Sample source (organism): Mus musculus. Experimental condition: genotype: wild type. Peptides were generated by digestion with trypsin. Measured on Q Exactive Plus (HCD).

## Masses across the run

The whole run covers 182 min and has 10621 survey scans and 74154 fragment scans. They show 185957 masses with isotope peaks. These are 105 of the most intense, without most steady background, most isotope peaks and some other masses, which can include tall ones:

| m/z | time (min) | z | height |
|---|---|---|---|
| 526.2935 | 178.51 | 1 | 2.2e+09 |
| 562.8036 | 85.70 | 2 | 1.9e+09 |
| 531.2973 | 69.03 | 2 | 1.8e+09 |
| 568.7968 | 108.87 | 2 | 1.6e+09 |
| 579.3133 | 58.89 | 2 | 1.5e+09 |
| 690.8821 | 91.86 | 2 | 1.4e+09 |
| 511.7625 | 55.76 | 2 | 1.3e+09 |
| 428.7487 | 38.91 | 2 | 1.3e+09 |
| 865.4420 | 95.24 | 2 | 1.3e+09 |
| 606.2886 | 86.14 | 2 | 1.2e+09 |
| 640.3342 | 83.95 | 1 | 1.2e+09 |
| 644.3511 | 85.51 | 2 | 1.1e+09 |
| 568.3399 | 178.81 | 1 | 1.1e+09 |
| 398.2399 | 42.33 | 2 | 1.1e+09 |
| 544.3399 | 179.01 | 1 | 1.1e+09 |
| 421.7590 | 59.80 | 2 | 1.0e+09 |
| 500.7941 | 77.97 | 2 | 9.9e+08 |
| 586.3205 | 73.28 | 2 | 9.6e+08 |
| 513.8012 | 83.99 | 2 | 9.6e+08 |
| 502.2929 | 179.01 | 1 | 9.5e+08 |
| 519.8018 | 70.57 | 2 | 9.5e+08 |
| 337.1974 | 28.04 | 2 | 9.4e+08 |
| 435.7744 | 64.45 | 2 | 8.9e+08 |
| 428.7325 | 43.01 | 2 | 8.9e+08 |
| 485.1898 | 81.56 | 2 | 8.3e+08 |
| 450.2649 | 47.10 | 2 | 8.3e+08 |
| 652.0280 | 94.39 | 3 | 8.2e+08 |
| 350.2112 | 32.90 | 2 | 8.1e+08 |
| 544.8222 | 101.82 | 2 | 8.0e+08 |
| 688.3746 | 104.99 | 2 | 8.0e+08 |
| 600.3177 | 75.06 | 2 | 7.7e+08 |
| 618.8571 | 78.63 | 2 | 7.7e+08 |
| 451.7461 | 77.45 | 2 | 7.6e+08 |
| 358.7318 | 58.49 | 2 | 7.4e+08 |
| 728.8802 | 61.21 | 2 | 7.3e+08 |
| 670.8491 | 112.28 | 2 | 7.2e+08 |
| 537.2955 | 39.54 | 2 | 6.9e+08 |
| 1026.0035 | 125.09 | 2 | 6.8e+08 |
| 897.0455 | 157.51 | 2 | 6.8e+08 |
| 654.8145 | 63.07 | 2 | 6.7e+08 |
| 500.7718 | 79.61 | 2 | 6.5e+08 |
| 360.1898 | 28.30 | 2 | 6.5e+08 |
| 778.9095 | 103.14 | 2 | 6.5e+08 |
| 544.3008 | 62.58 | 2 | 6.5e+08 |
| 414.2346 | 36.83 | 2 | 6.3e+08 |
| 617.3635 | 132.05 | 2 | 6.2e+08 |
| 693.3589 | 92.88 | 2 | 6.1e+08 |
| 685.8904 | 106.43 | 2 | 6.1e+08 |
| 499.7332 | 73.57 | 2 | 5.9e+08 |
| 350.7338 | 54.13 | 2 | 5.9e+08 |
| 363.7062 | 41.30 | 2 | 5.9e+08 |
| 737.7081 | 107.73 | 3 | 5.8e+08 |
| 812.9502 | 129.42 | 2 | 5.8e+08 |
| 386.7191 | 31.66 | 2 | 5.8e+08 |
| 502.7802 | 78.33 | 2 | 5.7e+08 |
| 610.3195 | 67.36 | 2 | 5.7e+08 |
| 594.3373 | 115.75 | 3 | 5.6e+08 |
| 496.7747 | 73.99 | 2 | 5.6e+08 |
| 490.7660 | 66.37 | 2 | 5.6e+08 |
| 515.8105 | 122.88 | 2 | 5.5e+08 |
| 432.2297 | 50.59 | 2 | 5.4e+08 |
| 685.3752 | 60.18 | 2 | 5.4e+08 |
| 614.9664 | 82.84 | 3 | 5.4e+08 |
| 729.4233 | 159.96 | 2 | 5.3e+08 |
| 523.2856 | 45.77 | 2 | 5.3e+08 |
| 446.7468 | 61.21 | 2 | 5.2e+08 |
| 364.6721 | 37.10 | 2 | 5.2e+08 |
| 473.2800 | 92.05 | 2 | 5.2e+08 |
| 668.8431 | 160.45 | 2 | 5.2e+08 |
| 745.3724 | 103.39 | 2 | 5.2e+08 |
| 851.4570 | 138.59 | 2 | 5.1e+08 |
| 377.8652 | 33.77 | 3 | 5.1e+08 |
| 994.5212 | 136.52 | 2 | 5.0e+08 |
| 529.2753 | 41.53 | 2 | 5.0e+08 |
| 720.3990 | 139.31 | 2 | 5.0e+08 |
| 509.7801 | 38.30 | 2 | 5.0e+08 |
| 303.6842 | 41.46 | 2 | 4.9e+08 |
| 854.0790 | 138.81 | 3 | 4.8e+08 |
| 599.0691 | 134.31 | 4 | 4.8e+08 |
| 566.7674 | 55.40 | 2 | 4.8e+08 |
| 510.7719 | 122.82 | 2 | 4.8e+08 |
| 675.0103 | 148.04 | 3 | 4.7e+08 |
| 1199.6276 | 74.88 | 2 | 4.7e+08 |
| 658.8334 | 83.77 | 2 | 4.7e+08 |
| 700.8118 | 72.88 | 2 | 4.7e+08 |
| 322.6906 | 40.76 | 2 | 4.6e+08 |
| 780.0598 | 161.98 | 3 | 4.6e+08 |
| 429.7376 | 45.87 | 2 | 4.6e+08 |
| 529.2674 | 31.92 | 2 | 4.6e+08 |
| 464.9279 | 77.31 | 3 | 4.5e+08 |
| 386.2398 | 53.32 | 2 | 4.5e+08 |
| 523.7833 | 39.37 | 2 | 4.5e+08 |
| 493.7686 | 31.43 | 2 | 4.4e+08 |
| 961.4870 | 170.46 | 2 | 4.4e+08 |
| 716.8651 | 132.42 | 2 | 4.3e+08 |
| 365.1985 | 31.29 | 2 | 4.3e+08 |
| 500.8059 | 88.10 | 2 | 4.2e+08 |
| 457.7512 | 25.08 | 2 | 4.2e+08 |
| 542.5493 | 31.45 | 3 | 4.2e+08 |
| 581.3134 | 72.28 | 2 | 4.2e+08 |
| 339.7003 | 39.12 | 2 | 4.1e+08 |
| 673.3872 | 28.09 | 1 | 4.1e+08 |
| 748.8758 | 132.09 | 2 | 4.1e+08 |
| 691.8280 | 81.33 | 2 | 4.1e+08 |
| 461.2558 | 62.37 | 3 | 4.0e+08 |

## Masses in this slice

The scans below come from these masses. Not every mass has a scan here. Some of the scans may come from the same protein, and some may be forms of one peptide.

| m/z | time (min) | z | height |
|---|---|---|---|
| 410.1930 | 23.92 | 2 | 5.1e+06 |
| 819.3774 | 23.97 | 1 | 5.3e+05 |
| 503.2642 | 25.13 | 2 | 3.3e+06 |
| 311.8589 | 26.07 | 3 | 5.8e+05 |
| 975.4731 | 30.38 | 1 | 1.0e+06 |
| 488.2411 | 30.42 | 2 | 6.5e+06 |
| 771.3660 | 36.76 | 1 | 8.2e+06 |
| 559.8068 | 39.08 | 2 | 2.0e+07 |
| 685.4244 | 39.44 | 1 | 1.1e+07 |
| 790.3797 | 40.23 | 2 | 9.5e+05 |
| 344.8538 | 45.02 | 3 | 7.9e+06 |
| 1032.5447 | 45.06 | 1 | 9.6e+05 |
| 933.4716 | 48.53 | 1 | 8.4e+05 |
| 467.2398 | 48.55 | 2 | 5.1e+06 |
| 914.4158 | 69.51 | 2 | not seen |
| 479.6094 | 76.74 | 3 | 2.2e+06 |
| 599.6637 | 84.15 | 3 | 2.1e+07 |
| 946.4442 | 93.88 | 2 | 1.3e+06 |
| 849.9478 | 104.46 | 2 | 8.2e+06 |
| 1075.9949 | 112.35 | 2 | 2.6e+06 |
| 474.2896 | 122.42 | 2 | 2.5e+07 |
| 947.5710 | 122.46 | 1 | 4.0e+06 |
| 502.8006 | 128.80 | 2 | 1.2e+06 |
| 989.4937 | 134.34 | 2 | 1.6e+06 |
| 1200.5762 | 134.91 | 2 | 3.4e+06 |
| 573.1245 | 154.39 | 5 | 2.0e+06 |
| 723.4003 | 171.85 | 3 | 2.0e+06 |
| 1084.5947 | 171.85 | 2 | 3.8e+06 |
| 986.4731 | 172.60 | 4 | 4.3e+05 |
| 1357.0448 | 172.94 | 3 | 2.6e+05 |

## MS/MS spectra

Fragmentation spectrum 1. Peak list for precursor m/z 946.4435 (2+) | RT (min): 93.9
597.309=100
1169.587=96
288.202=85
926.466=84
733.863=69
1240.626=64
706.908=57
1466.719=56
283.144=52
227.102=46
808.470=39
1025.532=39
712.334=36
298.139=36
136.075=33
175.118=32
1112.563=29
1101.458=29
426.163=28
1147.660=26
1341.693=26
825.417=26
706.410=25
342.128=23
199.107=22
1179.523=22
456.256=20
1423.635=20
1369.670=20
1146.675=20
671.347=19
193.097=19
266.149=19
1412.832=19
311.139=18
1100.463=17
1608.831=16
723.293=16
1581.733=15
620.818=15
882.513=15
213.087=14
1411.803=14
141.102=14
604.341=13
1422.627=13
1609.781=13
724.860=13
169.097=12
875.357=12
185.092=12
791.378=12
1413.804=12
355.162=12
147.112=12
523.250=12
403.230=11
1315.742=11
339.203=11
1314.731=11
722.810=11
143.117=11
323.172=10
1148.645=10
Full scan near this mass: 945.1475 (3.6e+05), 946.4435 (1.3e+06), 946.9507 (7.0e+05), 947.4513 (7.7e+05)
Candidate sequences:
* FYDPEAGSVTLDGHDLR (confidence 99%)
Fragment matches: 136.075 is immonium Y, 175.118 is y1, 185.092 is internal DP-CO, 199.107 is internal PE-CO, 213.087 is internal DP, 227.102 is internal PE, 283.144 is a2, 288.202 is y2, 298.139 is internal PEA, 311.139 is b2, 342.128 is internal DPE, 355.162 is internal PEAG, 403.230 is y3, 426.163 is b3, 597.309 is y5, 620.818 is y12 2+, 712.334 is y6, 723.293 is b6, 724.860 is y14-H2O 2+, 733.863 is y14 2+, 791.378 is y15 2+, 825.417 is y7, 926.466 is y8, 1025.532 is y9, 1112.563 is y10, 1169.587 is y11, 1240.626 is y12, 1369.670 is y13, 1466.719 is y14, 1581.733 is y15

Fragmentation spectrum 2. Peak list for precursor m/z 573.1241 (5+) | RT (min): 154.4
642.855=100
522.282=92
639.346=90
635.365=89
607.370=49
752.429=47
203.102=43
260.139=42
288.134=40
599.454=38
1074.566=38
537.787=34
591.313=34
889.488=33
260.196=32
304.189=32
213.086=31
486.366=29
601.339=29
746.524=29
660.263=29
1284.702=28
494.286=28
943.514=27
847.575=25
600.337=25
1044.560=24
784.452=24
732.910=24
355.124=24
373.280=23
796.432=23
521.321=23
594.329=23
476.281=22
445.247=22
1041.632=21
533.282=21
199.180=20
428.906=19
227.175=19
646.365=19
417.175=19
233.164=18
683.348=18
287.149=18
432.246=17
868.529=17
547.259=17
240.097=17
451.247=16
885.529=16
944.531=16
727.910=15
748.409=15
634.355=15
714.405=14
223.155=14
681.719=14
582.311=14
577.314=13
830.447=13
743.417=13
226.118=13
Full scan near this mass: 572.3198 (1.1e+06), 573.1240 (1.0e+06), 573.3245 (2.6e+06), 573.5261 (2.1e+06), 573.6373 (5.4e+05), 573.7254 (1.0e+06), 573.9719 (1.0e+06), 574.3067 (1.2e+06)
Candidate sequences:
* FRFALPSPQHILGLPIGQHIYLSTR (confidence 99%)
Fragment matches: 199.180 is internal IL-CO, 226.118 is internal PQ, 227.175 is internal IL, 287.149 is b2-NH3, 428.906 is y11 3+, 445.247 is y7 2+, 451.247 is b3, 476.281 is y4, 494.286 is a4, 522.282 is b4, 533.282 is internal PIGQH, 537.787 is y9 2+, 547.259 is internal PSPQH, 582.311 is b10-H2O 2+, 591.313 is b10 2+, 594.329 is y10 2+, 607.370 is a5, 635.365 is b5, 639.346 is y5, 642.855 is y11 2+, 646.365 is internal PQHILG, 681.719 is y18 3+, 714.405 is b6-H2O, 727.910 is y13 2+, 732.910 is b13 2+, 752.429 is y6, 784.452 is y14 2+, 889.488 is y7, 1044.560 is b9, 1074.566 is y9, 1284.702 is y11

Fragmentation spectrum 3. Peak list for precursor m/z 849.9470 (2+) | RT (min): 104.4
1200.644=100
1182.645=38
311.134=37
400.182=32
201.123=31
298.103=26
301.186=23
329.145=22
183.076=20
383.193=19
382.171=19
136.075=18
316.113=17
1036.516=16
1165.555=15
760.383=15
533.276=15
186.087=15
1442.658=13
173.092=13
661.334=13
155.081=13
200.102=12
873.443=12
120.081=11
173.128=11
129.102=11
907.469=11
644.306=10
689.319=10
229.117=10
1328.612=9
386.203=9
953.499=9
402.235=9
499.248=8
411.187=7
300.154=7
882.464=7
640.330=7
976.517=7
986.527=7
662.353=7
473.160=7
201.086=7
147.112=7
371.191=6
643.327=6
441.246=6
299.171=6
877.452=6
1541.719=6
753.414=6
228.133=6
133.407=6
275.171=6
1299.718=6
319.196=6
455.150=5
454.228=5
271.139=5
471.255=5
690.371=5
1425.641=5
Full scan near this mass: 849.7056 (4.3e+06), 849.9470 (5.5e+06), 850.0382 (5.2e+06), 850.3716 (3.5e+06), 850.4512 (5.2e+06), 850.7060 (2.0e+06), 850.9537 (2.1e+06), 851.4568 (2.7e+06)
Candidate sequences:
* EAQAVPATLQELEATK (confidence 90%)
Fragment matches: 129.102 is y1-H2O, 147.112 is y1, 173.092 is a2, 183.076 is b2-H2O, 200.102 is internal AQ, 201.086 is b2, 271.139 is internal AQA, 299.171 is internal QAV, 301.186 is y3-H2O, 311.134 is b3-H2O, 319.196 is y3, 329.145 is b3, 371.191 is internal LQE, 382.171 is b4-H2O, 400.182 is b4, 471.255 is a5, 499.248 is b5, 640.330 is internal PATLQE, 690.371 is y6, 1182.645 is y11-H2O, 1200.644 is y11, 1299.718 is y12

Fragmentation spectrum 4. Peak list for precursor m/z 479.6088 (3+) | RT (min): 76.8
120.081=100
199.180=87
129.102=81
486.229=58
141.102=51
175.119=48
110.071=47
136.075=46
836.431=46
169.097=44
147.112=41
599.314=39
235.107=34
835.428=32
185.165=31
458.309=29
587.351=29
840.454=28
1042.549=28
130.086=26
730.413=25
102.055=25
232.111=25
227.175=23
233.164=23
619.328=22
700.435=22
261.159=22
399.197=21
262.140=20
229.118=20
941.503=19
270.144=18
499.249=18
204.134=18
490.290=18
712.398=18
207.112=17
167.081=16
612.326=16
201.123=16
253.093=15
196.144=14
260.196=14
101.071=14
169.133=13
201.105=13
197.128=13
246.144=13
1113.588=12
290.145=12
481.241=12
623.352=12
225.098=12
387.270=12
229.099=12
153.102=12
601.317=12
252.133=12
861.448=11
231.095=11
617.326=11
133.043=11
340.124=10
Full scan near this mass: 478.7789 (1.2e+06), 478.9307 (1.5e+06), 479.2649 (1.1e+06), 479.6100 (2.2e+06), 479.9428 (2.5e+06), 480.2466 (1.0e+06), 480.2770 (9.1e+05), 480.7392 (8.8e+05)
Candidate sequences:
* LLPATTGALISHDK (confidence 99%)
Fragment matches: 110.071 is immonium H, 129.102 is y1-H2O, 130.086 is y1-NH3, 147.112 is y1, 199.180 is a2, 227.175 is b2, 235.107 is y4-NH3 2+, 252.133 is internal PAT-H2O, 262.140 is y2, 270.144 is internal PAT, 340.124 is internal SHD, 399.197 is y3, 486.229 is y4, 499.249 is internal PATTGA, 599.314 is y5, 712.398 is y6, 840.454 is y8, 941.503 is y9, 1042.549 is y10, 1113.588 is y11

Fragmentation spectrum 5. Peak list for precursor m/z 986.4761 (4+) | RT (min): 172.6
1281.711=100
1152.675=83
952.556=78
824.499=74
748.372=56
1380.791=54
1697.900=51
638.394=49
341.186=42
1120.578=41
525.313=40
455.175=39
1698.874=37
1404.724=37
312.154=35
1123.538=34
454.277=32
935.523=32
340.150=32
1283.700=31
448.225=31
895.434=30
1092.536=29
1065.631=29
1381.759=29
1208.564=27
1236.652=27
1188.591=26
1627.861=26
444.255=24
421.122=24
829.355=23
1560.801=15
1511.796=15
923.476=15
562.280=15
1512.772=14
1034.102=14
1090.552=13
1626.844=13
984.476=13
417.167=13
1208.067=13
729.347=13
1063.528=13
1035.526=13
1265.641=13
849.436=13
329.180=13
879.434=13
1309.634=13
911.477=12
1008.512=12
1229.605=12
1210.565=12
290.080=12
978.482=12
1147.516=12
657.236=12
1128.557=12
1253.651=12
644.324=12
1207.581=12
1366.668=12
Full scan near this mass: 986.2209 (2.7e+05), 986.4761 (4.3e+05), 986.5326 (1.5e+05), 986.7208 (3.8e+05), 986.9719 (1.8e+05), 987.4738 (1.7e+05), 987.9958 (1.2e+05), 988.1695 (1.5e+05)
Candidate sequences:
* EEVDSDIQNLSHVTSAC(cam)EMVADMVESLQSVLALGHK picked at isotope +1 (confidence 85%)
* something unlisted (confidence 15%)
Fragment matches: 290.080 is internal C(cam)E, 329.180 is internal SLQ, 340.150 is b3-H2O, 341.186 is y3, 421.122 is internal C(cam)EM, 454.277 is y4, 455.175 is b4-H2O, 525.313 is y5, 638.394 is y6, 657.236 is b6-H2O, 824.499 is y8, 849.436 is y16 2+, 935.523 is y9-NH3, 952.556 is y9, 1065.631 is y10, 1152.675 is y11, 1229.605 is y23-H2O 2+, 1281.711 is y12, 1380.791 is y13, 1511.796 is y14, 1626.844 is y15, 1627.861 is y15 iso1, 1697.900 is y16

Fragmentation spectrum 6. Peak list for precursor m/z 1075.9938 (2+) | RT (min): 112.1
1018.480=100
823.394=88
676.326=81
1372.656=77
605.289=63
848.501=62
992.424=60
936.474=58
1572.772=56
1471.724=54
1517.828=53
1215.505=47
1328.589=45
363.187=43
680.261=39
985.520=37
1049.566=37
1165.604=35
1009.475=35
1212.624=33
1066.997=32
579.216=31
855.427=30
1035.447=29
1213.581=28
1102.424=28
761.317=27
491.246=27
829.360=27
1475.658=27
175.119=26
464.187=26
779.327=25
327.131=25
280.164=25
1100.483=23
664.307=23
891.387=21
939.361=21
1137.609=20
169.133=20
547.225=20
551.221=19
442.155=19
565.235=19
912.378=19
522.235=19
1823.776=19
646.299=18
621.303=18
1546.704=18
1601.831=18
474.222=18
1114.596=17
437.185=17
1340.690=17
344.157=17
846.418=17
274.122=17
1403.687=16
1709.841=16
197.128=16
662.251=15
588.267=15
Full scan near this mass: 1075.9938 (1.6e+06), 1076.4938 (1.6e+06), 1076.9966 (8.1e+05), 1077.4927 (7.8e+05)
Candidate sequences:
* DPNDHTVC(cam)YLLFANQSEK (confidence 99%)
Fragment matches: 327.131 is b3, 363.187 is y3, 437.185 is internal C(cam)YL, 442.155 is b4, 464.187 is internal PNDH, 474.222 is y4-NH3, 491.246 is y4, 551.221 is a5, 565.235 is internal PNDHT, 579.216 is b5, 588.267 is y5-NH3, 605.289 is y5, 662.251 is b6-H2O, 664.307 is internal PNDHTV, 676.326 is y6, 680.261 is b6, 761.317 is b7-H2O, 779.327 is b7, 823.394 is y7, 846.418 is y14-H2O 2+, 855.427 is y14 2+, 936.474 is y8, 939.361 is b8, 1009.475 is y17-H2O 2+, 1018.480 is y17 2+, 1049.566 is y9, 1066.997 is prec-H2O 2+, 1102.424 is b9, 1212.624 is y10, 1215.505 is b10, 1328.589 is b11, 1372.656 is y11, 1471.724 is y12, 1475.658 is b12, 1546.704 is b13, 1572.772 is y13, 1709.841 is y14

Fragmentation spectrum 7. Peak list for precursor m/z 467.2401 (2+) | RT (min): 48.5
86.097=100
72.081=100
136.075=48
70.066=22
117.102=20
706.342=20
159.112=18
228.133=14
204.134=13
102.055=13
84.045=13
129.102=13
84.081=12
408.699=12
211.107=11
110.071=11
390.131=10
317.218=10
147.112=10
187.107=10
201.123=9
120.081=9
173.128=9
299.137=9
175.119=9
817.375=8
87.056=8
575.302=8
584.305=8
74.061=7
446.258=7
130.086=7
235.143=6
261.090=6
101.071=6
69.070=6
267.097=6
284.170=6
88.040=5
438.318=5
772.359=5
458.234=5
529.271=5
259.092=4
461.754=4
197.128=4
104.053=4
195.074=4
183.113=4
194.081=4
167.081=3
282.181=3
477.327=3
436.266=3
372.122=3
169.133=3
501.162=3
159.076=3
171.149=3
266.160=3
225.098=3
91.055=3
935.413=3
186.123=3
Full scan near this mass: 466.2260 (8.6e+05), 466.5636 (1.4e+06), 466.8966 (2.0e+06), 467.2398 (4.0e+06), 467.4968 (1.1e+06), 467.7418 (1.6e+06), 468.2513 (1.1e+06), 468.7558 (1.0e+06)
Candidate sequences:
* VQMEELGK (confidence 99%)
Fragment matches: 72.081 is immonium V, 84.045 is immonium E-H2O, 84.081 is immonium K-NH3, 86.097 is immonium L/I, 101.071 is immonium Q, 102.055 is immonium E, 104.053 is immonium M, 129.102 is y1-H2O, 130.086 is y1-NH3, 147.112 is y1, 186.123 is y2-H2O, 187.107 is y2-NH3, 204.134 is y2, 211.107 is b2-NH3, 228.133 is b2, 259.092 is internal EE, 261.090 is internal ME, 317.218 is y3, 372.122 is internal MEE-H2O, 390.131 is internal MEE, 408.699 is y7-H2O 2+, 446.258 is y4, 458.234 is prec-H2O 2+, 575.302 is y5, 706.342 is y6, 817.375 is y7-NH3

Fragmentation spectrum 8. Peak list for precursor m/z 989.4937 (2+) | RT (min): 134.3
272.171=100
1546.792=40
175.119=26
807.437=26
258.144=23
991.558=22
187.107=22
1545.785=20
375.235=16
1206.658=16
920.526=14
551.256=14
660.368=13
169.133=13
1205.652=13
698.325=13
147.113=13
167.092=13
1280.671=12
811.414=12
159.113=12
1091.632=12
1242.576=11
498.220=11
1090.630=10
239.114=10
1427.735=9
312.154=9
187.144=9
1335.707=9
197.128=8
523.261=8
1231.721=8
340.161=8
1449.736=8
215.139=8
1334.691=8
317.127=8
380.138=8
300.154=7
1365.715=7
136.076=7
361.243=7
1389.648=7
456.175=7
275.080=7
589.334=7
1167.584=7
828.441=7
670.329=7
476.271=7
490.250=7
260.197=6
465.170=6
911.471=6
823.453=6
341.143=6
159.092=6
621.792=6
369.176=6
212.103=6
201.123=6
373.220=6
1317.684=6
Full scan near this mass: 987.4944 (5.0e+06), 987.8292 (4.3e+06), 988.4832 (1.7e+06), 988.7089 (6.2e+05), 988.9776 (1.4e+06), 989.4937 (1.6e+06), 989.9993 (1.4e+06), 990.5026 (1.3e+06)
Candidate sequences:
* (cam)-LNEHFLNTTDFLDTIK (confidence 35%)
* LNEH(cam)FLNTTDFLDTIK (confidence 35%)
* something unlisted (confidence 30%)
Fragment matches for the leading candidate: 147.113 is y1, 260.197 is y2, 361.243 is y3, 476.271 is y4, 523.261 is a4, 551.256 is b4, 621.792 is b10 2+, 670.329 is a5, 698.325 is b5, 811.414 is b6, 1167.584 is y10, 1242.576 is b10, 1280.671 is y11, 1389.648 is b11, 1427.735 is y12, 1546.792 is y13-H2O

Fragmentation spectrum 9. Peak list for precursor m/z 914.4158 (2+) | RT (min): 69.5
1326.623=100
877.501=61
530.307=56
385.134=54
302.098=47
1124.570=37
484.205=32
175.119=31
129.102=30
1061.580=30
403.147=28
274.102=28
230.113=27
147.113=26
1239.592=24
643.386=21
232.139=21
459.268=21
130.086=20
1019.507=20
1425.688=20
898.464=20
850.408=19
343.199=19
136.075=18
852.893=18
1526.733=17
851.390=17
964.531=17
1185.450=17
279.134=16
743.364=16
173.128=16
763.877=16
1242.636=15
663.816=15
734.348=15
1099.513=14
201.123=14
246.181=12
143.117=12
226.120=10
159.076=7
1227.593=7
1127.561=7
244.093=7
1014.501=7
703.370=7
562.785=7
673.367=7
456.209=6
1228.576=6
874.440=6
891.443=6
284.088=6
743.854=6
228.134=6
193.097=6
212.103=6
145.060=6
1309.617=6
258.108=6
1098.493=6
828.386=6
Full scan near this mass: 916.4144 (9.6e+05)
Candidate sequences:
* (cam)-DETVSDC(cam)SPHIANIGR (confidence 80%)
* D(cam)ETVSDC(cam)SPHIANIGR (confidence 5%)
* something unlisted (confidence 15%)
Fragment matches for the leading candidate: 145.060 is a1, 173.128 is internal TV-CO, 175.119 is y1, 201.123 is internal TV, 228.134 is internal NI, 232.139 is y2, 274.102 is a2, 284.088 is b2-H2O, 302.098 is b2, 385.134 is b3-H2O, 403.147 is b3, 459.268 is y4, 484.205 is b4-H2O, 530.307 is y5, 562.785 is y10 2+, 643.386 is y6, 663.816 is y12 2+, 763.877 is y14 2+, 828.386 is y15 2+, 877.501 is y8, 964.531 is y9, 1124.570 is y10, 1185.450 is b10, 1239.592 is y11, 1326.623 is y12, 1425.688 is y13, 1526.733 is y14

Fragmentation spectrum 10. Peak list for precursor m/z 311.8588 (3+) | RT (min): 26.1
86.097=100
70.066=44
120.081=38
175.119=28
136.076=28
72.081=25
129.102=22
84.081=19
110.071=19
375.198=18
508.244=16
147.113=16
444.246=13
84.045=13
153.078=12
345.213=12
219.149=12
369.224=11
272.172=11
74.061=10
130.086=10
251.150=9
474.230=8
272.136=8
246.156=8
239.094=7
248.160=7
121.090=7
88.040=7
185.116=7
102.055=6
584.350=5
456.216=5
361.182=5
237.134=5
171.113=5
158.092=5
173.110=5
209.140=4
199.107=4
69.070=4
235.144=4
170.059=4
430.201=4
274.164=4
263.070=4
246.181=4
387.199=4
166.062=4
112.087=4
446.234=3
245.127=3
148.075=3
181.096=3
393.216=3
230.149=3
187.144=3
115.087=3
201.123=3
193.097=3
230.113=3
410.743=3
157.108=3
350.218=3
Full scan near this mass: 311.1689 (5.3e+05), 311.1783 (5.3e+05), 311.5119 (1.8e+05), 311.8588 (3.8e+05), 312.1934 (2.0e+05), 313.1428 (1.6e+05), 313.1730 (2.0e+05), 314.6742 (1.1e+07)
Candidate sequences:
* LHVSKPPR (confidence 98%)
Fragment matches: 70.066 is immonium P, 72.081 is immonium V, 84.081 is immonium K-NH3, 86.097 is immonium L/I, 110.071 is immonium H, 112.087 is immonium R-NH3, 157.108 is y1-H2O, 158.092 is y1-NH3, 175.119 is y1, 185.116 is y3 2+, 251.150 is b2, 272.172 is y2, 274.164 is y7 3+, 350.218 is b3, 369.224 is y3, 410.743 is y7 2+, 584.350 is y5

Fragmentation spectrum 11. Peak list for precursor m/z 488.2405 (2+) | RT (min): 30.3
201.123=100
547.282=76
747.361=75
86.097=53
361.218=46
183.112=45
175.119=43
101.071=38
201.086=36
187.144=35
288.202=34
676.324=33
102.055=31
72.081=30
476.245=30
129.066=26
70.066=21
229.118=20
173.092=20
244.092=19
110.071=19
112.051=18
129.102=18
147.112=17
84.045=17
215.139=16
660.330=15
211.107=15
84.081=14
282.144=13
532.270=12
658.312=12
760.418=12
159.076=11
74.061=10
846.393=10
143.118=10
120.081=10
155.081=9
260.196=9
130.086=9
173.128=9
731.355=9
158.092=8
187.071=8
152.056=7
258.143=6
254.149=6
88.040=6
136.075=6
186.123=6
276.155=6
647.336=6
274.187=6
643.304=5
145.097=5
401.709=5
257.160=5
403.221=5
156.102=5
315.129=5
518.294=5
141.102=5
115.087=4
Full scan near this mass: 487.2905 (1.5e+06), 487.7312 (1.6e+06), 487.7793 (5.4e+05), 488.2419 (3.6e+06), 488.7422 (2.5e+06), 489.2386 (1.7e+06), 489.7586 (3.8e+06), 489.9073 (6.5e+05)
Candidate sequences:
* EVAEADSVR (confidence 99%)
Fragment matches: 72.081 is immonium V, 84.045 is immonium E-H2O, 88.040 is immonium D, 102.055 is a1, 158.092 is y1-NH3, 159.076 is internal AD-CO, 173.092 is internal AE-CO, 175.119 is y1, 187.071 is internal AD, 201.086 is internal AE, 201.123 is a2, 211.107 is b2-H2O, 229.118 is b2, 257.160 is y2-NH3, 274.187 is y2, 282.144 is b3-H2O, 361.218 is y3, 476.245 is y4, 547.282 is y5, 658.312 is y6-H2O, 676.324 is y6, 747.361 is y7
Likely interfering peptide: GADAQEDLR [z=2] - 129.066 is b2, 244.092 is b3, 288.202 is y2, 315.129 is b4, 532.270 is y4, 660.330 is y5, 846.393 is y7

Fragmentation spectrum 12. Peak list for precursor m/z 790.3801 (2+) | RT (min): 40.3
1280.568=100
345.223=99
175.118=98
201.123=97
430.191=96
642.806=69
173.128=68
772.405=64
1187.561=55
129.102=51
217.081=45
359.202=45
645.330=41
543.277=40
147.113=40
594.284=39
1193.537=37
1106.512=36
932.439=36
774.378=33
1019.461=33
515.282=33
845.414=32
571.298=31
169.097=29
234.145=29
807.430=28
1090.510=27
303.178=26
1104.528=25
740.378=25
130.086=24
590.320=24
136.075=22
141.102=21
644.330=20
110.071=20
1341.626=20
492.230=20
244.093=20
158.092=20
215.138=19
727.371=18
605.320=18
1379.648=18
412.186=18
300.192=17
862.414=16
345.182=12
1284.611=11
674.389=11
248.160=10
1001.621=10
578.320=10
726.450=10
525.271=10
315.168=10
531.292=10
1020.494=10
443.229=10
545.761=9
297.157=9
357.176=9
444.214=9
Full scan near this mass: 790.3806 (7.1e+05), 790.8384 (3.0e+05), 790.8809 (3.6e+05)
Candidate sequences:
* SLVSSSSSAEGTQPSR (confidence 99%)
Fragment matches: 158.092 is y1-NH3, 173.128 is a2, 175.118 is y1, 201.123 is b2, 300.192 is b3, 359.202 is y3, 543.277 is b6-H2O, 645.330 is y6, 774.378 is y7, 845.414 is y8, 932.439 is y9, 1019.461 is y10, 1106.512 is y11, 1193.537 is y12, 1280.568 is y13, 1379.648 is y14

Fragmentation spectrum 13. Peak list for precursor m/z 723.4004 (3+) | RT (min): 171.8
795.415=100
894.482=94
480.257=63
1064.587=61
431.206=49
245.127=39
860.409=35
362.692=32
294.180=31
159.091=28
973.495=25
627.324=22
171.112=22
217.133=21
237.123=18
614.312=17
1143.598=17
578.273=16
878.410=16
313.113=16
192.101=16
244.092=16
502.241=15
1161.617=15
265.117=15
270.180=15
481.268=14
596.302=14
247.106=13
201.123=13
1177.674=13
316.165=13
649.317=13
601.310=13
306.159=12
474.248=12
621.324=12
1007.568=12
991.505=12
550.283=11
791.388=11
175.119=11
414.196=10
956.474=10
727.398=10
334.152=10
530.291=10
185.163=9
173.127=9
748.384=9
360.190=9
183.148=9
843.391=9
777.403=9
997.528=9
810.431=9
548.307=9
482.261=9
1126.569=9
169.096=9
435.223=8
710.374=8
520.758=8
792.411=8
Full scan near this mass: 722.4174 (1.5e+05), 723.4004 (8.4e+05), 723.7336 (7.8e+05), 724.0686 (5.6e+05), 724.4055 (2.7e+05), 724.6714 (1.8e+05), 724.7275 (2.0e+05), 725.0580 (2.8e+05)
Candidate sequences:
* YTIGLNESLLGIVAPFWFK (confidence 99%)
Fragment matches: 159.091 is immonium W, 169.096 is internal AP, 171.112 is internal IG, 173.127 is internal SL-CO, 201.123 is internal SL, 217.133 is internal PF-CO, 237.123 is a2, 244.092 is internal NE, 245.127 is internal PF, 247.106 is b2-H2O, 265.117 is b2, 270.180 is internal GIV, 294.180 is y2, 306.159 is internal FW-CO, 316.165 is internal APF, 334.152 is internal FW, 360.190 is b3-H2O, 362.692 is y5 2+, 414.196 is internal GLNE, 431.206 is internal PFW, 435.223 is b4, 480.257 is y3, 502.241 is internal APFW, 530.291 is b5-H2O, 548.307 is b5, 578.273 is internal PFWF, 627.324 is y4, 791.388 is b7, 795.415 is y6, 860.409 is b8-H2O, 894.482 is y7, 973.495 is b9-H2O, 991.505 is b9, 1007.568 is y8, 1064.587 is y9, 1143.598 is b11-H2O, 1161.617 is b11, 1177.674 is y10

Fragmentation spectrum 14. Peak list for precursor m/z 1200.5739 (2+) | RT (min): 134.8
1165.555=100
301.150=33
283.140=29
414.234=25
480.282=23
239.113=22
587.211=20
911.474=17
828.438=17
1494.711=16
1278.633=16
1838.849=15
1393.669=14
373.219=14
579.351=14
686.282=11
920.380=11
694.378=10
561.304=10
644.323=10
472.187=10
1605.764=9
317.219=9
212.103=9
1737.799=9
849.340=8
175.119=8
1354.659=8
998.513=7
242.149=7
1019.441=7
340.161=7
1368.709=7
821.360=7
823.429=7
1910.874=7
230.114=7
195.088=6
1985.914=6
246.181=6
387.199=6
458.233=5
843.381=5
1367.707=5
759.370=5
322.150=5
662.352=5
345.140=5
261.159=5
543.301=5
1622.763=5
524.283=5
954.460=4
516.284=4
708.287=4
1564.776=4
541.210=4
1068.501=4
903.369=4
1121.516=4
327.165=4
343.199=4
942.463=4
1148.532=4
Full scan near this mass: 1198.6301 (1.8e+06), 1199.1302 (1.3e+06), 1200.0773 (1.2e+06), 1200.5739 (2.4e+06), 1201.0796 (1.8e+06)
Candidate sequences:
* ATQLFTN(deam)QTDIPNMEDVYAVK picked at isotope +1 (confidence 90%)
Fragment matches: 212.103 is internal PN, 230.114 is internal TQ, 242.149 is internal QL, 246.181 is y2, 261.159 is internal LF, 283.140 is b3-H2O, 301.150 is b3, 317.219 is y3, 343.199 is internal TQL, 345.140 is internal TN(deam)Q, 414.234 is b4, 472.187 is internal PNME, 480.282 is y4, 561.304 is b5, 579.351 is y5, 587.211 is internal PNMED, 662.352 is b6, 686.282 is internal PNMEDV, 694.378 is y6, 759.370 is b7-H2O, 954.460 is y8, 1068.501 is y9, 1121.516 is b10, 1148.532 is y10-NH3, 1165.555 is y10, 1278.633 is y11, 1393.669 is y12, 1494.711 is y13, 1622.763 is y14, 1737.799 is y15, 1838.849 is y16, 1985.914 is y17

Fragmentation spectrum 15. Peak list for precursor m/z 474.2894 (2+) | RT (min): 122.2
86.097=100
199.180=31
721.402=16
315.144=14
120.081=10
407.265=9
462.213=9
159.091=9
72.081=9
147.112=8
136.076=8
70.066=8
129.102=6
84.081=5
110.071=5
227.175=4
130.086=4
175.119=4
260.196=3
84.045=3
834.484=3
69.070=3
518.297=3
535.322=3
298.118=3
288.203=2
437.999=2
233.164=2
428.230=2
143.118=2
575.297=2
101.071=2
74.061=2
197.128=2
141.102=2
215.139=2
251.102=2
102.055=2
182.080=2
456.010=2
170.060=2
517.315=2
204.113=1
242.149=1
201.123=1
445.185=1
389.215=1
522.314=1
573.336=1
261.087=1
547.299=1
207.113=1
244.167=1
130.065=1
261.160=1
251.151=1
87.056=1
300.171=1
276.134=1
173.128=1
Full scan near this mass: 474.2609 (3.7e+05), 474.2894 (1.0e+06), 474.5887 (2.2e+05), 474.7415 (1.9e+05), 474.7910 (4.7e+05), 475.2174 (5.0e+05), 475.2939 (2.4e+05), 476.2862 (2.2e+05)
Candidate sequences:
* IIWQFIK (confidence 98%)
Fragment matches: 84.045 is immonium Q-NH3, 84.081 is immonium K-NH3, 86.097 is immonium L/I, 101.071 is immonium Q, 120.081 is immonium F, 129.102 is y1-H2O, 130.086 is y1-NH3, 147.112 is y1, 159.091 is immonium W, 199.180 is a2, 227.175 is b2, 233.164 is internal FI-CO, 260.196 is y2, 261.160 is internal FI, 276.134 is internal QF, 300.171 is internal IW, 315.144 is internal WQ, 389.215 is internal QFI, 407.265 is y3, 428.230 is internal IWQ, 462.213 is internal WQF, 517.315 is y4-H2O, 518.297 is y4-NH3, 535.322 is y4, 575.297 is internal IWQF, 721.402 is y5, 834.484 is y6

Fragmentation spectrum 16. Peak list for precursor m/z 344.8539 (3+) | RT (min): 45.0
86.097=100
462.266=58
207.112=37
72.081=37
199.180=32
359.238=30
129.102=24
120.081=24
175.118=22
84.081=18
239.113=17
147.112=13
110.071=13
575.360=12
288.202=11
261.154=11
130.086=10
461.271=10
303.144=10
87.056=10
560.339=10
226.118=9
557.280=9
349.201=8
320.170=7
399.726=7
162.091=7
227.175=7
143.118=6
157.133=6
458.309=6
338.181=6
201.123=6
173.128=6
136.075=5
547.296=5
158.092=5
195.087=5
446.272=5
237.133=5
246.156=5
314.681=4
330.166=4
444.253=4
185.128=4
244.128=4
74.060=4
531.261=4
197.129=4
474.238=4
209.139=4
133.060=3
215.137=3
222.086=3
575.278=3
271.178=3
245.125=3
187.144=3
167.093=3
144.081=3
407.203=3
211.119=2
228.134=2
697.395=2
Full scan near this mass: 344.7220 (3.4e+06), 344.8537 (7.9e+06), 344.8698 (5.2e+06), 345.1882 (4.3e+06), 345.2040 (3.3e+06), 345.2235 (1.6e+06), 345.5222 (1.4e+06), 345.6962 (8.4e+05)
Candidate sequences:
* SFTHVSINK (confidence 99%)
Fragment matches: 72.081 is immonium V, 74.060 is y1 2+, 84.081 is immonium K-NH3, 86.097 is immonium L/I, 87.056 is immonium N, 110.071 is immonium H, 120.081 is immonium F, 129.102 is y1-H2O, 130.086 is y1-NH3, 147.112 is y1, 173.128 is internal SI-CO, 201.123 is internal SI, 207.112 is a2, 209.139 is internal HV-CO, 211.119 is internal TH-CO, 228.134 is internal IN, 237.133 is internal HV, 239.113 is internal TH, 244.128 is y2-NH3, 261.154 is y2, 320.170 is internal THV-H2O, 330.166 is b6 2+, 338.181 is internal THV, 349.201 is y6 2+, 399.726 is y7 2+, 461.271 is y4, 560.339 is y5, 697.395 is y6

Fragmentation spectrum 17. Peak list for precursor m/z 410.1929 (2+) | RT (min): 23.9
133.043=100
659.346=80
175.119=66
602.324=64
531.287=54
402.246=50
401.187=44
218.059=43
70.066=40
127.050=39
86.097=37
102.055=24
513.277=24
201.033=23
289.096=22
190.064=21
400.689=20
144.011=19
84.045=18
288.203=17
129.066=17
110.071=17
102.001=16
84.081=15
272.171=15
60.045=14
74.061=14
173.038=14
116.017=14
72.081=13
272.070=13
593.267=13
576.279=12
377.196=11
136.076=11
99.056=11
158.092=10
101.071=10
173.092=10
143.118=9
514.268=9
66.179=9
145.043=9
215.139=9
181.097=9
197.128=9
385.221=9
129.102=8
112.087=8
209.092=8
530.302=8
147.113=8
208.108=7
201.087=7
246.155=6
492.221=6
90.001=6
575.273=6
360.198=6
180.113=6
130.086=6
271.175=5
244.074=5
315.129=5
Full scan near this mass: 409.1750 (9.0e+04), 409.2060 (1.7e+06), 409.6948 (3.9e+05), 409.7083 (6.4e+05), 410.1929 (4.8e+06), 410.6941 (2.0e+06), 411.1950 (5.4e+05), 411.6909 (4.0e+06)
Candidate sequences:
* C(cam)GAENIR (confidence 99%)
Fragment matches: 84.045 is immonium E-H2O, 86.097 is immonium L/I, 101.071 is internal GA-CO, 102.055 is immonium E, 112.087 is immonium R-NH3, 129.066 is internal GA, 133.043 is a1, 158.092 is y1-NH3, 173.092 is internal AE-CO, 175.119 is y1, 190.064 is a2, 201.087 is internal AE, 218.059 is b2, 271.175 is y2-NH3, 288.203 is y2, 289.096 is b3, 315.129 is internal AEN, 385.221 is y3-NH3, 401.187 is prec-H2O 2+, 402.246 is y3, 513.277 is y4-H2O, 531.287 is y4, 602.324 is y5, 659.346 is y6

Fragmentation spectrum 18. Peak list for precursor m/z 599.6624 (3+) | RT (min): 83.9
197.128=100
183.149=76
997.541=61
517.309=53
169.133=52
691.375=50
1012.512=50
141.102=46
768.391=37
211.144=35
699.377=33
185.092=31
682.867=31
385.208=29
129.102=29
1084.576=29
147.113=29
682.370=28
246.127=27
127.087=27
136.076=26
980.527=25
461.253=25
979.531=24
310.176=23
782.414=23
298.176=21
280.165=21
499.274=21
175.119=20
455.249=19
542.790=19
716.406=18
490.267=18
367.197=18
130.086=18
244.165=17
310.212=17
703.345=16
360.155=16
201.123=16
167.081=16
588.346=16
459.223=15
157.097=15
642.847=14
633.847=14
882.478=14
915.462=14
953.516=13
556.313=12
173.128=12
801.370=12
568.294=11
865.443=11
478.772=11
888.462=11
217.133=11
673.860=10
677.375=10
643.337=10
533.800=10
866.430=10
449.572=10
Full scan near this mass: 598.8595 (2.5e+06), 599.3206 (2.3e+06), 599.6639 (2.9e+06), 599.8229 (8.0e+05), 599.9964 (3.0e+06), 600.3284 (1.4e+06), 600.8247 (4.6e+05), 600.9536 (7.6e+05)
Candidate sequences: no confident match

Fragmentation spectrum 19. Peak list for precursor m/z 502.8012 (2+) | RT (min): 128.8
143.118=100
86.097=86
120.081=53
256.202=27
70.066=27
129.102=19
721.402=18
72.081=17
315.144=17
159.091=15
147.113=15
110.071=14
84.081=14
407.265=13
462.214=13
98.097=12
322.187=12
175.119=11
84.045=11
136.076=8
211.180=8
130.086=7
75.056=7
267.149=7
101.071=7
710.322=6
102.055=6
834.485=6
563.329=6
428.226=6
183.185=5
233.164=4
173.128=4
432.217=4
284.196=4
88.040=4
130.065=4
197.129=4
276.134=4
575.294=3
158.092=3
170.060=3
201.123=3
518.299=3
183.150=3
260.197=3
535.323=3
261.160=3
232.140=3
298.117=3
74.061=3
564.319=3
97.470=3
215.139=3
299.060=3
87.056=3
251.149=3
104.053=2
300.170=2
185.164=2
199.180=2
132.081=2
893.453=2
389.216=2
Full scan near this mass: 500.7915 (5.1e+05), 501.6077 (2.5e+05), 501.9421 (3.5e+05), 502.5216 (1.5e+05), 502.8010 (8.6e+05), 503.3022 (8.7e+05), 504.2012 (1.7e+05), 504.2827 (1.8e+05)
Compared with scan 15, the neutral mass is about 57.02 Da heavier. Recurring here: scan 15's y1, y2, y3, y4, y5 and y6. Shifted by that mass: scan 15's b2 to 284.196.
Candidate sequences:
* (cam)-IIWQFIK (confidence 75%)
* something unlisted (confidence 25%)
Fragment matches: 84.045 is immonium Q-NH3, 84.081 is immonium K-NH3, 86.097 is immonium L/I, 101.071 is immonium Q, 120.081 is immonium F, 129.102 is y1-H2O, 130.086 is y1-NH3, 143.118 is a1, 147.113 is y1, 159.091 is immonium W, 233.164 is internal FI-CO, 256.202 is a2, 260.197 is y2, 261.160 is internal FI, 276.134 is internal QF, 284.196 is b2, 300.170 is internal IW, 315.144 is internal WQ, 389.216 is internal QFI, 407.265 is y3, 428.226 is internal IWQ, 462.214 is internal WQF, 518.299 is y4-NH3, 535.323 is y4, 575.294 is internal IWQF, 721.402 is y5, 834.485 is y6

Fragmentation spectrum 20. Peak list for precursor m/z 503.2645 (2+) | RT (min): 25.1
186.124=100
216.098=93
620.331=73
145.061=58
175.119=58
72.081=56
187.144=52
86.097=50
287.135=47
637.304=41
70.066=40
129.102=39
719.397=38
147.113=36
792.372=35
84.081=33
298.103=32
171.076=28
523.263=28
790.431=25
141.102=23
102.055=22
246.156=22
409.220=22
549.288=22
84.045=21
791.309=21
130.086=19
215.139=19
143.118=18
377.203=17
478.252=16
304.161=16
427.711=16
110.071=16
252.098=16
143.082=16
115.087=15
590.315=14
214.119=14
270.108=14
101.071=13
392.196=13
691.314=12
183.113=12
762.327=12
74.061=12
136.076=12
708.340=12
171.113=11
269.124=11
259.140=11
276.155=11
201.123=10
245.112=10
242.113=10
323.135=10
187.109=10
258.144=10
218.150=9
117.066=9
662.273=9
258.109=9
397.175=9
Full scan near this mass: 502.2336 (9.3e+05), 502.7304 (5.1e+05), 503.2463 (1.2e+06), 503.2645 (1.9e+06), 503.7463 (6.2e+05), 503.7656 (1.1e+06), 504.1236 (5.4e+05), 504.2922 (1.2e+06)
Candidate sequences:
* SGAAVAATTEK (confidence 99%)
Fragment matches: 72.081 is immonium V, 74.061 is immonium T, 84.045 is immonium E-H2O, 84.081 is immonium K-NH3, 102.055 is immonium E, 117.066 is a2, 129.102 is y1-H2O, 130.086 is y1-NH3, 145.061 is b2, 147.113 is y1, 216.098 is b3, 258.144 is y2-H2O, 259.140 is a4, 269.124 is b4-H2O, 276.155 is y2, 287.135 is b4, 377.203 is y3, 478.252 is y4, 549.288 is y5, 620.331 is y6, 719.397 is y7, 790.431 is y8

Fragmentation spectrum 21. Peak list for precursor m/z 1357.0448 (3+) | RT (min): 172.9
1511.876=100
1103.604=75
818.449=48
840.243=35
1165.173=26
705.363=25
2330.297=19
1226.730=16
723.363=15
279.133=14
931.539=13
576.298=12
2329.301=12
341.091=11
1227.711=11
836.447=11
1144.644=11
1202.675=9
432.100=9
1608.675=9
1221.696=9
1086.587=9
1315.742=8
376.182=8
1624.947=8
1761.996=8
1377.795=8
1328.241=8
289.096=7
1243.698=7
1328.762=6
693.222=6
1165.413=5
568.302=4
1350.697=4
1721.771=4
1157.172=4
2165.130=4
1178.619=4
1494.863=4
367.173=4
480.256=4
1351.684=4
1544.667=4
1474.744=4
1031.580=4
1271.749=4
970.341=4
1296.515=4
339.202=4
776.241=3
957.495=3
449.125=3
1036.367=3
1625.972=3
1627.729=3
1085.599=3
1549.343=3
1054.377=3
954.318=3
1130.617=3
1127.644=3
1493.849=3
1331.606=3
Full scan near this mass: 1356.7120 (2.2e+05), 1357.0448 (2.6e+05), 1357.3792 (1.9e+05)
Candidate sequences:
* QC(cam)C(cam)FNM(ox)LTELVNVLPGALTQHIPVLVPGIIFSLNDK picked at isotope +2 (confidence 65%)
* QC(cam)C(cam)FN(deam)M(ox)LTELVNVLPGALTQHIPVLVPGIIFSLNDK picked at isotope +1 (confidence 20%)
* something unlisted (confidence 15%)
Fragment matches for the leading candidate: 289.096 is b2, 339.202 is internal LPGA, 367.173 is internal TQH, 376.182 is y3, 432.100 is b3-NH3, 449.125 is b3, 480.256 is internal LTQH, 568.302 is internal PGALTQ, 576.298 is y5, 693.222 is b5-NH3, 705.363 is y6-H2O, 723.363 is y6, 818.449 is y7-H2O, 836.447 is y7, 840.243 is b6-NH3, 931.539 is y8-H2O, 970.341 is b7, 1054.377 is b8-NH3, 1085.599 is y10-H2O, 1086.587 is y10-NH3, 1103.604 is y10, 1165.173 is y22 2+, 1202.675 is y11, 1221.696 is y23 2+, 1296.515 is b10-NH3, 1315.742 is y12, 1328.241 is y25 2+, 1350.697 is prec-NH3 3+, 1377.795 is y26 2+, 1493.849 is y14-H2O, 1494.863 is y14-NH3, 1511.876 is y14, 1608.675 is b13-NH3, 1624.947 is y15, 1721.771 is b14-NH3, 1761.996 is y16, 2329.301 is y22, 2330.297 is y22 iso1

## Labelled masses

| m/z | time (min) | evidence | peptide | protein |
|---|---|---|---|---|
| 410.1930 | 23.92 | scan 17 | C(cam)GAENIR | Fech |
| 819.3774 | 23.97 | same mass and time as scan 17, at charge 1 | C(cam)GAENIR | Fech |
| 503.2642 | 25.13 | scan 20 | SGAAVAATTEK | Fech |
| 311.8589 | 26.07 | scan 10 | LHVSKPPR | Ncln |
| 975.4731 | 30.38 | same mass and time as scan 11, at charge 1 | EVAEADSVR | Plec |
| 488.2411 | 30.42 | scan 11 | EVAEADSVR | Plec |
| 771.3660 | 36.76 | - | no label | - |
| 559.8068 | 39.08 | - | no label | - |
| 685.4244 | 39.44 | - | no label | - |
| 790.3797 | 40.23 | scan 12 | SLVSSSSSAEGTQPSR | Ubqln1 |
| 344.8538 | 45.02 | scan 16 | SFTHVSINK | Lgi1 |
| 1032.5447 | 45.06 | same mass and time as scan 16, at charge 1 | SFTHVSINK | Lgi1 |
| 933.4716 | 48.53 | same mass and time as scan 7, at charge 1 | VQMEELGK | Plec |
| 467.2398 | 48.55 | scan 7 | VQMEELGK | Plec |
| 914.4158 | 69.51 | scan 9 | (cam)-DETVSDC(cam)SPHIANIGR (site uncertain) | Capzb |
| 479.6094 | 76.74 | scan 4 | LLPATTGALISHDK | Htt |
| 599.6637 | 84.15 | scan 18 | no label | - |
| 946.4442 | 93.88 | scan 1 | FYDPEAGSVTLDGHDLR | Abcb8 |
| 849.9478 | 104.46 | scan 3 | EAQAVPATLQELEATK | Plec |
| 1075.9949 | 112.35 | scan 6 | DPNDHTVC(cam)YLLFANQSEK | Cyb5r3 |
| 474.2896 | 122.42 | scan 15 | IIWQFIK | Idh2 (or a close relative) |
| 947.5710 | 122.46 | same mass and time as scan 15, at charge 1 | IIWQFIK | Idh2 (or a close relative) |
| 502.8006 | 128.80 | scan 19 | (cam)-IIWQFIK (uncertain) | Idh2 (or a close relative), if the peptide is right |
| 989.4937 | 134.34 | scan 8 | (cam)-LNEHFLNTTDFLDTIK (only a guess) | Idh2, if the peptide is right |
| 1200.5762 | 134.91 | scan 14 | ATQLFTN(deam)QTDIPNMEDVYAVK picked at isotope +1 | Lgi1 |
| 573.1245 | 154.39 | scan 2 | FRFALPSPQHILGLPIGQHIYLSTR | Cyb5r3 |
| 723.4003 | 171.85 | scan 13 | YTIGLNESLLGIVAPFWFK | Eci1 |
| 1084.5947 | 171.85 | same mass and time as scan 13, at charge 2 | YTIGLNESLLGIVAPFWFK | Eci1 |
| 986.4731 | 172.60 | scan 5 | EEVDSDIQNLSHVTSAC(cam)EMVADMVESLQSVLALGHK picked at isotope +1 | Htt |
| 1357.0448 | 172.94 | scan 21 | QC(cam)C(cam)FNM(ox)LTELVNVLPGALTQHIPVLVPGIIFSLNDK picked at isotope +2 (uncertain) | Cand1 |

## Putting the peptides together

- Scans 2 and 6: 2 peptides of NADH-cytochrome b5 reductase 3 (Cyb5r3, Q9DCN2). These scans cover residues 60-84 and 197-214 of its 301 residues.
- Scans 3, 7 and 11: 3 peptides of Plectin (Plec, Q9QXS1). These scans cover residues 1259-1274, 2380-2387 and 3153-3161 of its 4691 residues.
- Scans 4 and 5: 2 peptides of Huntingtin (Htt, P42859). These scans cover residues 2321-2356 and 2560-2573 of its 3119 residues.
- Scans 14 and 16: 2 peptides of Leucine-rich glioma-inactivated protein 1 (Lgi1, Q9JIA1). These scans cover residues 416-436 and 524-532 of its 557 residues.
- Scans 17 and 20: 2 peptides of Ferrochelatase, mitochondrial (Fech, P22315). These scans cover residues 38-48 and 359-365 of its 422 residues.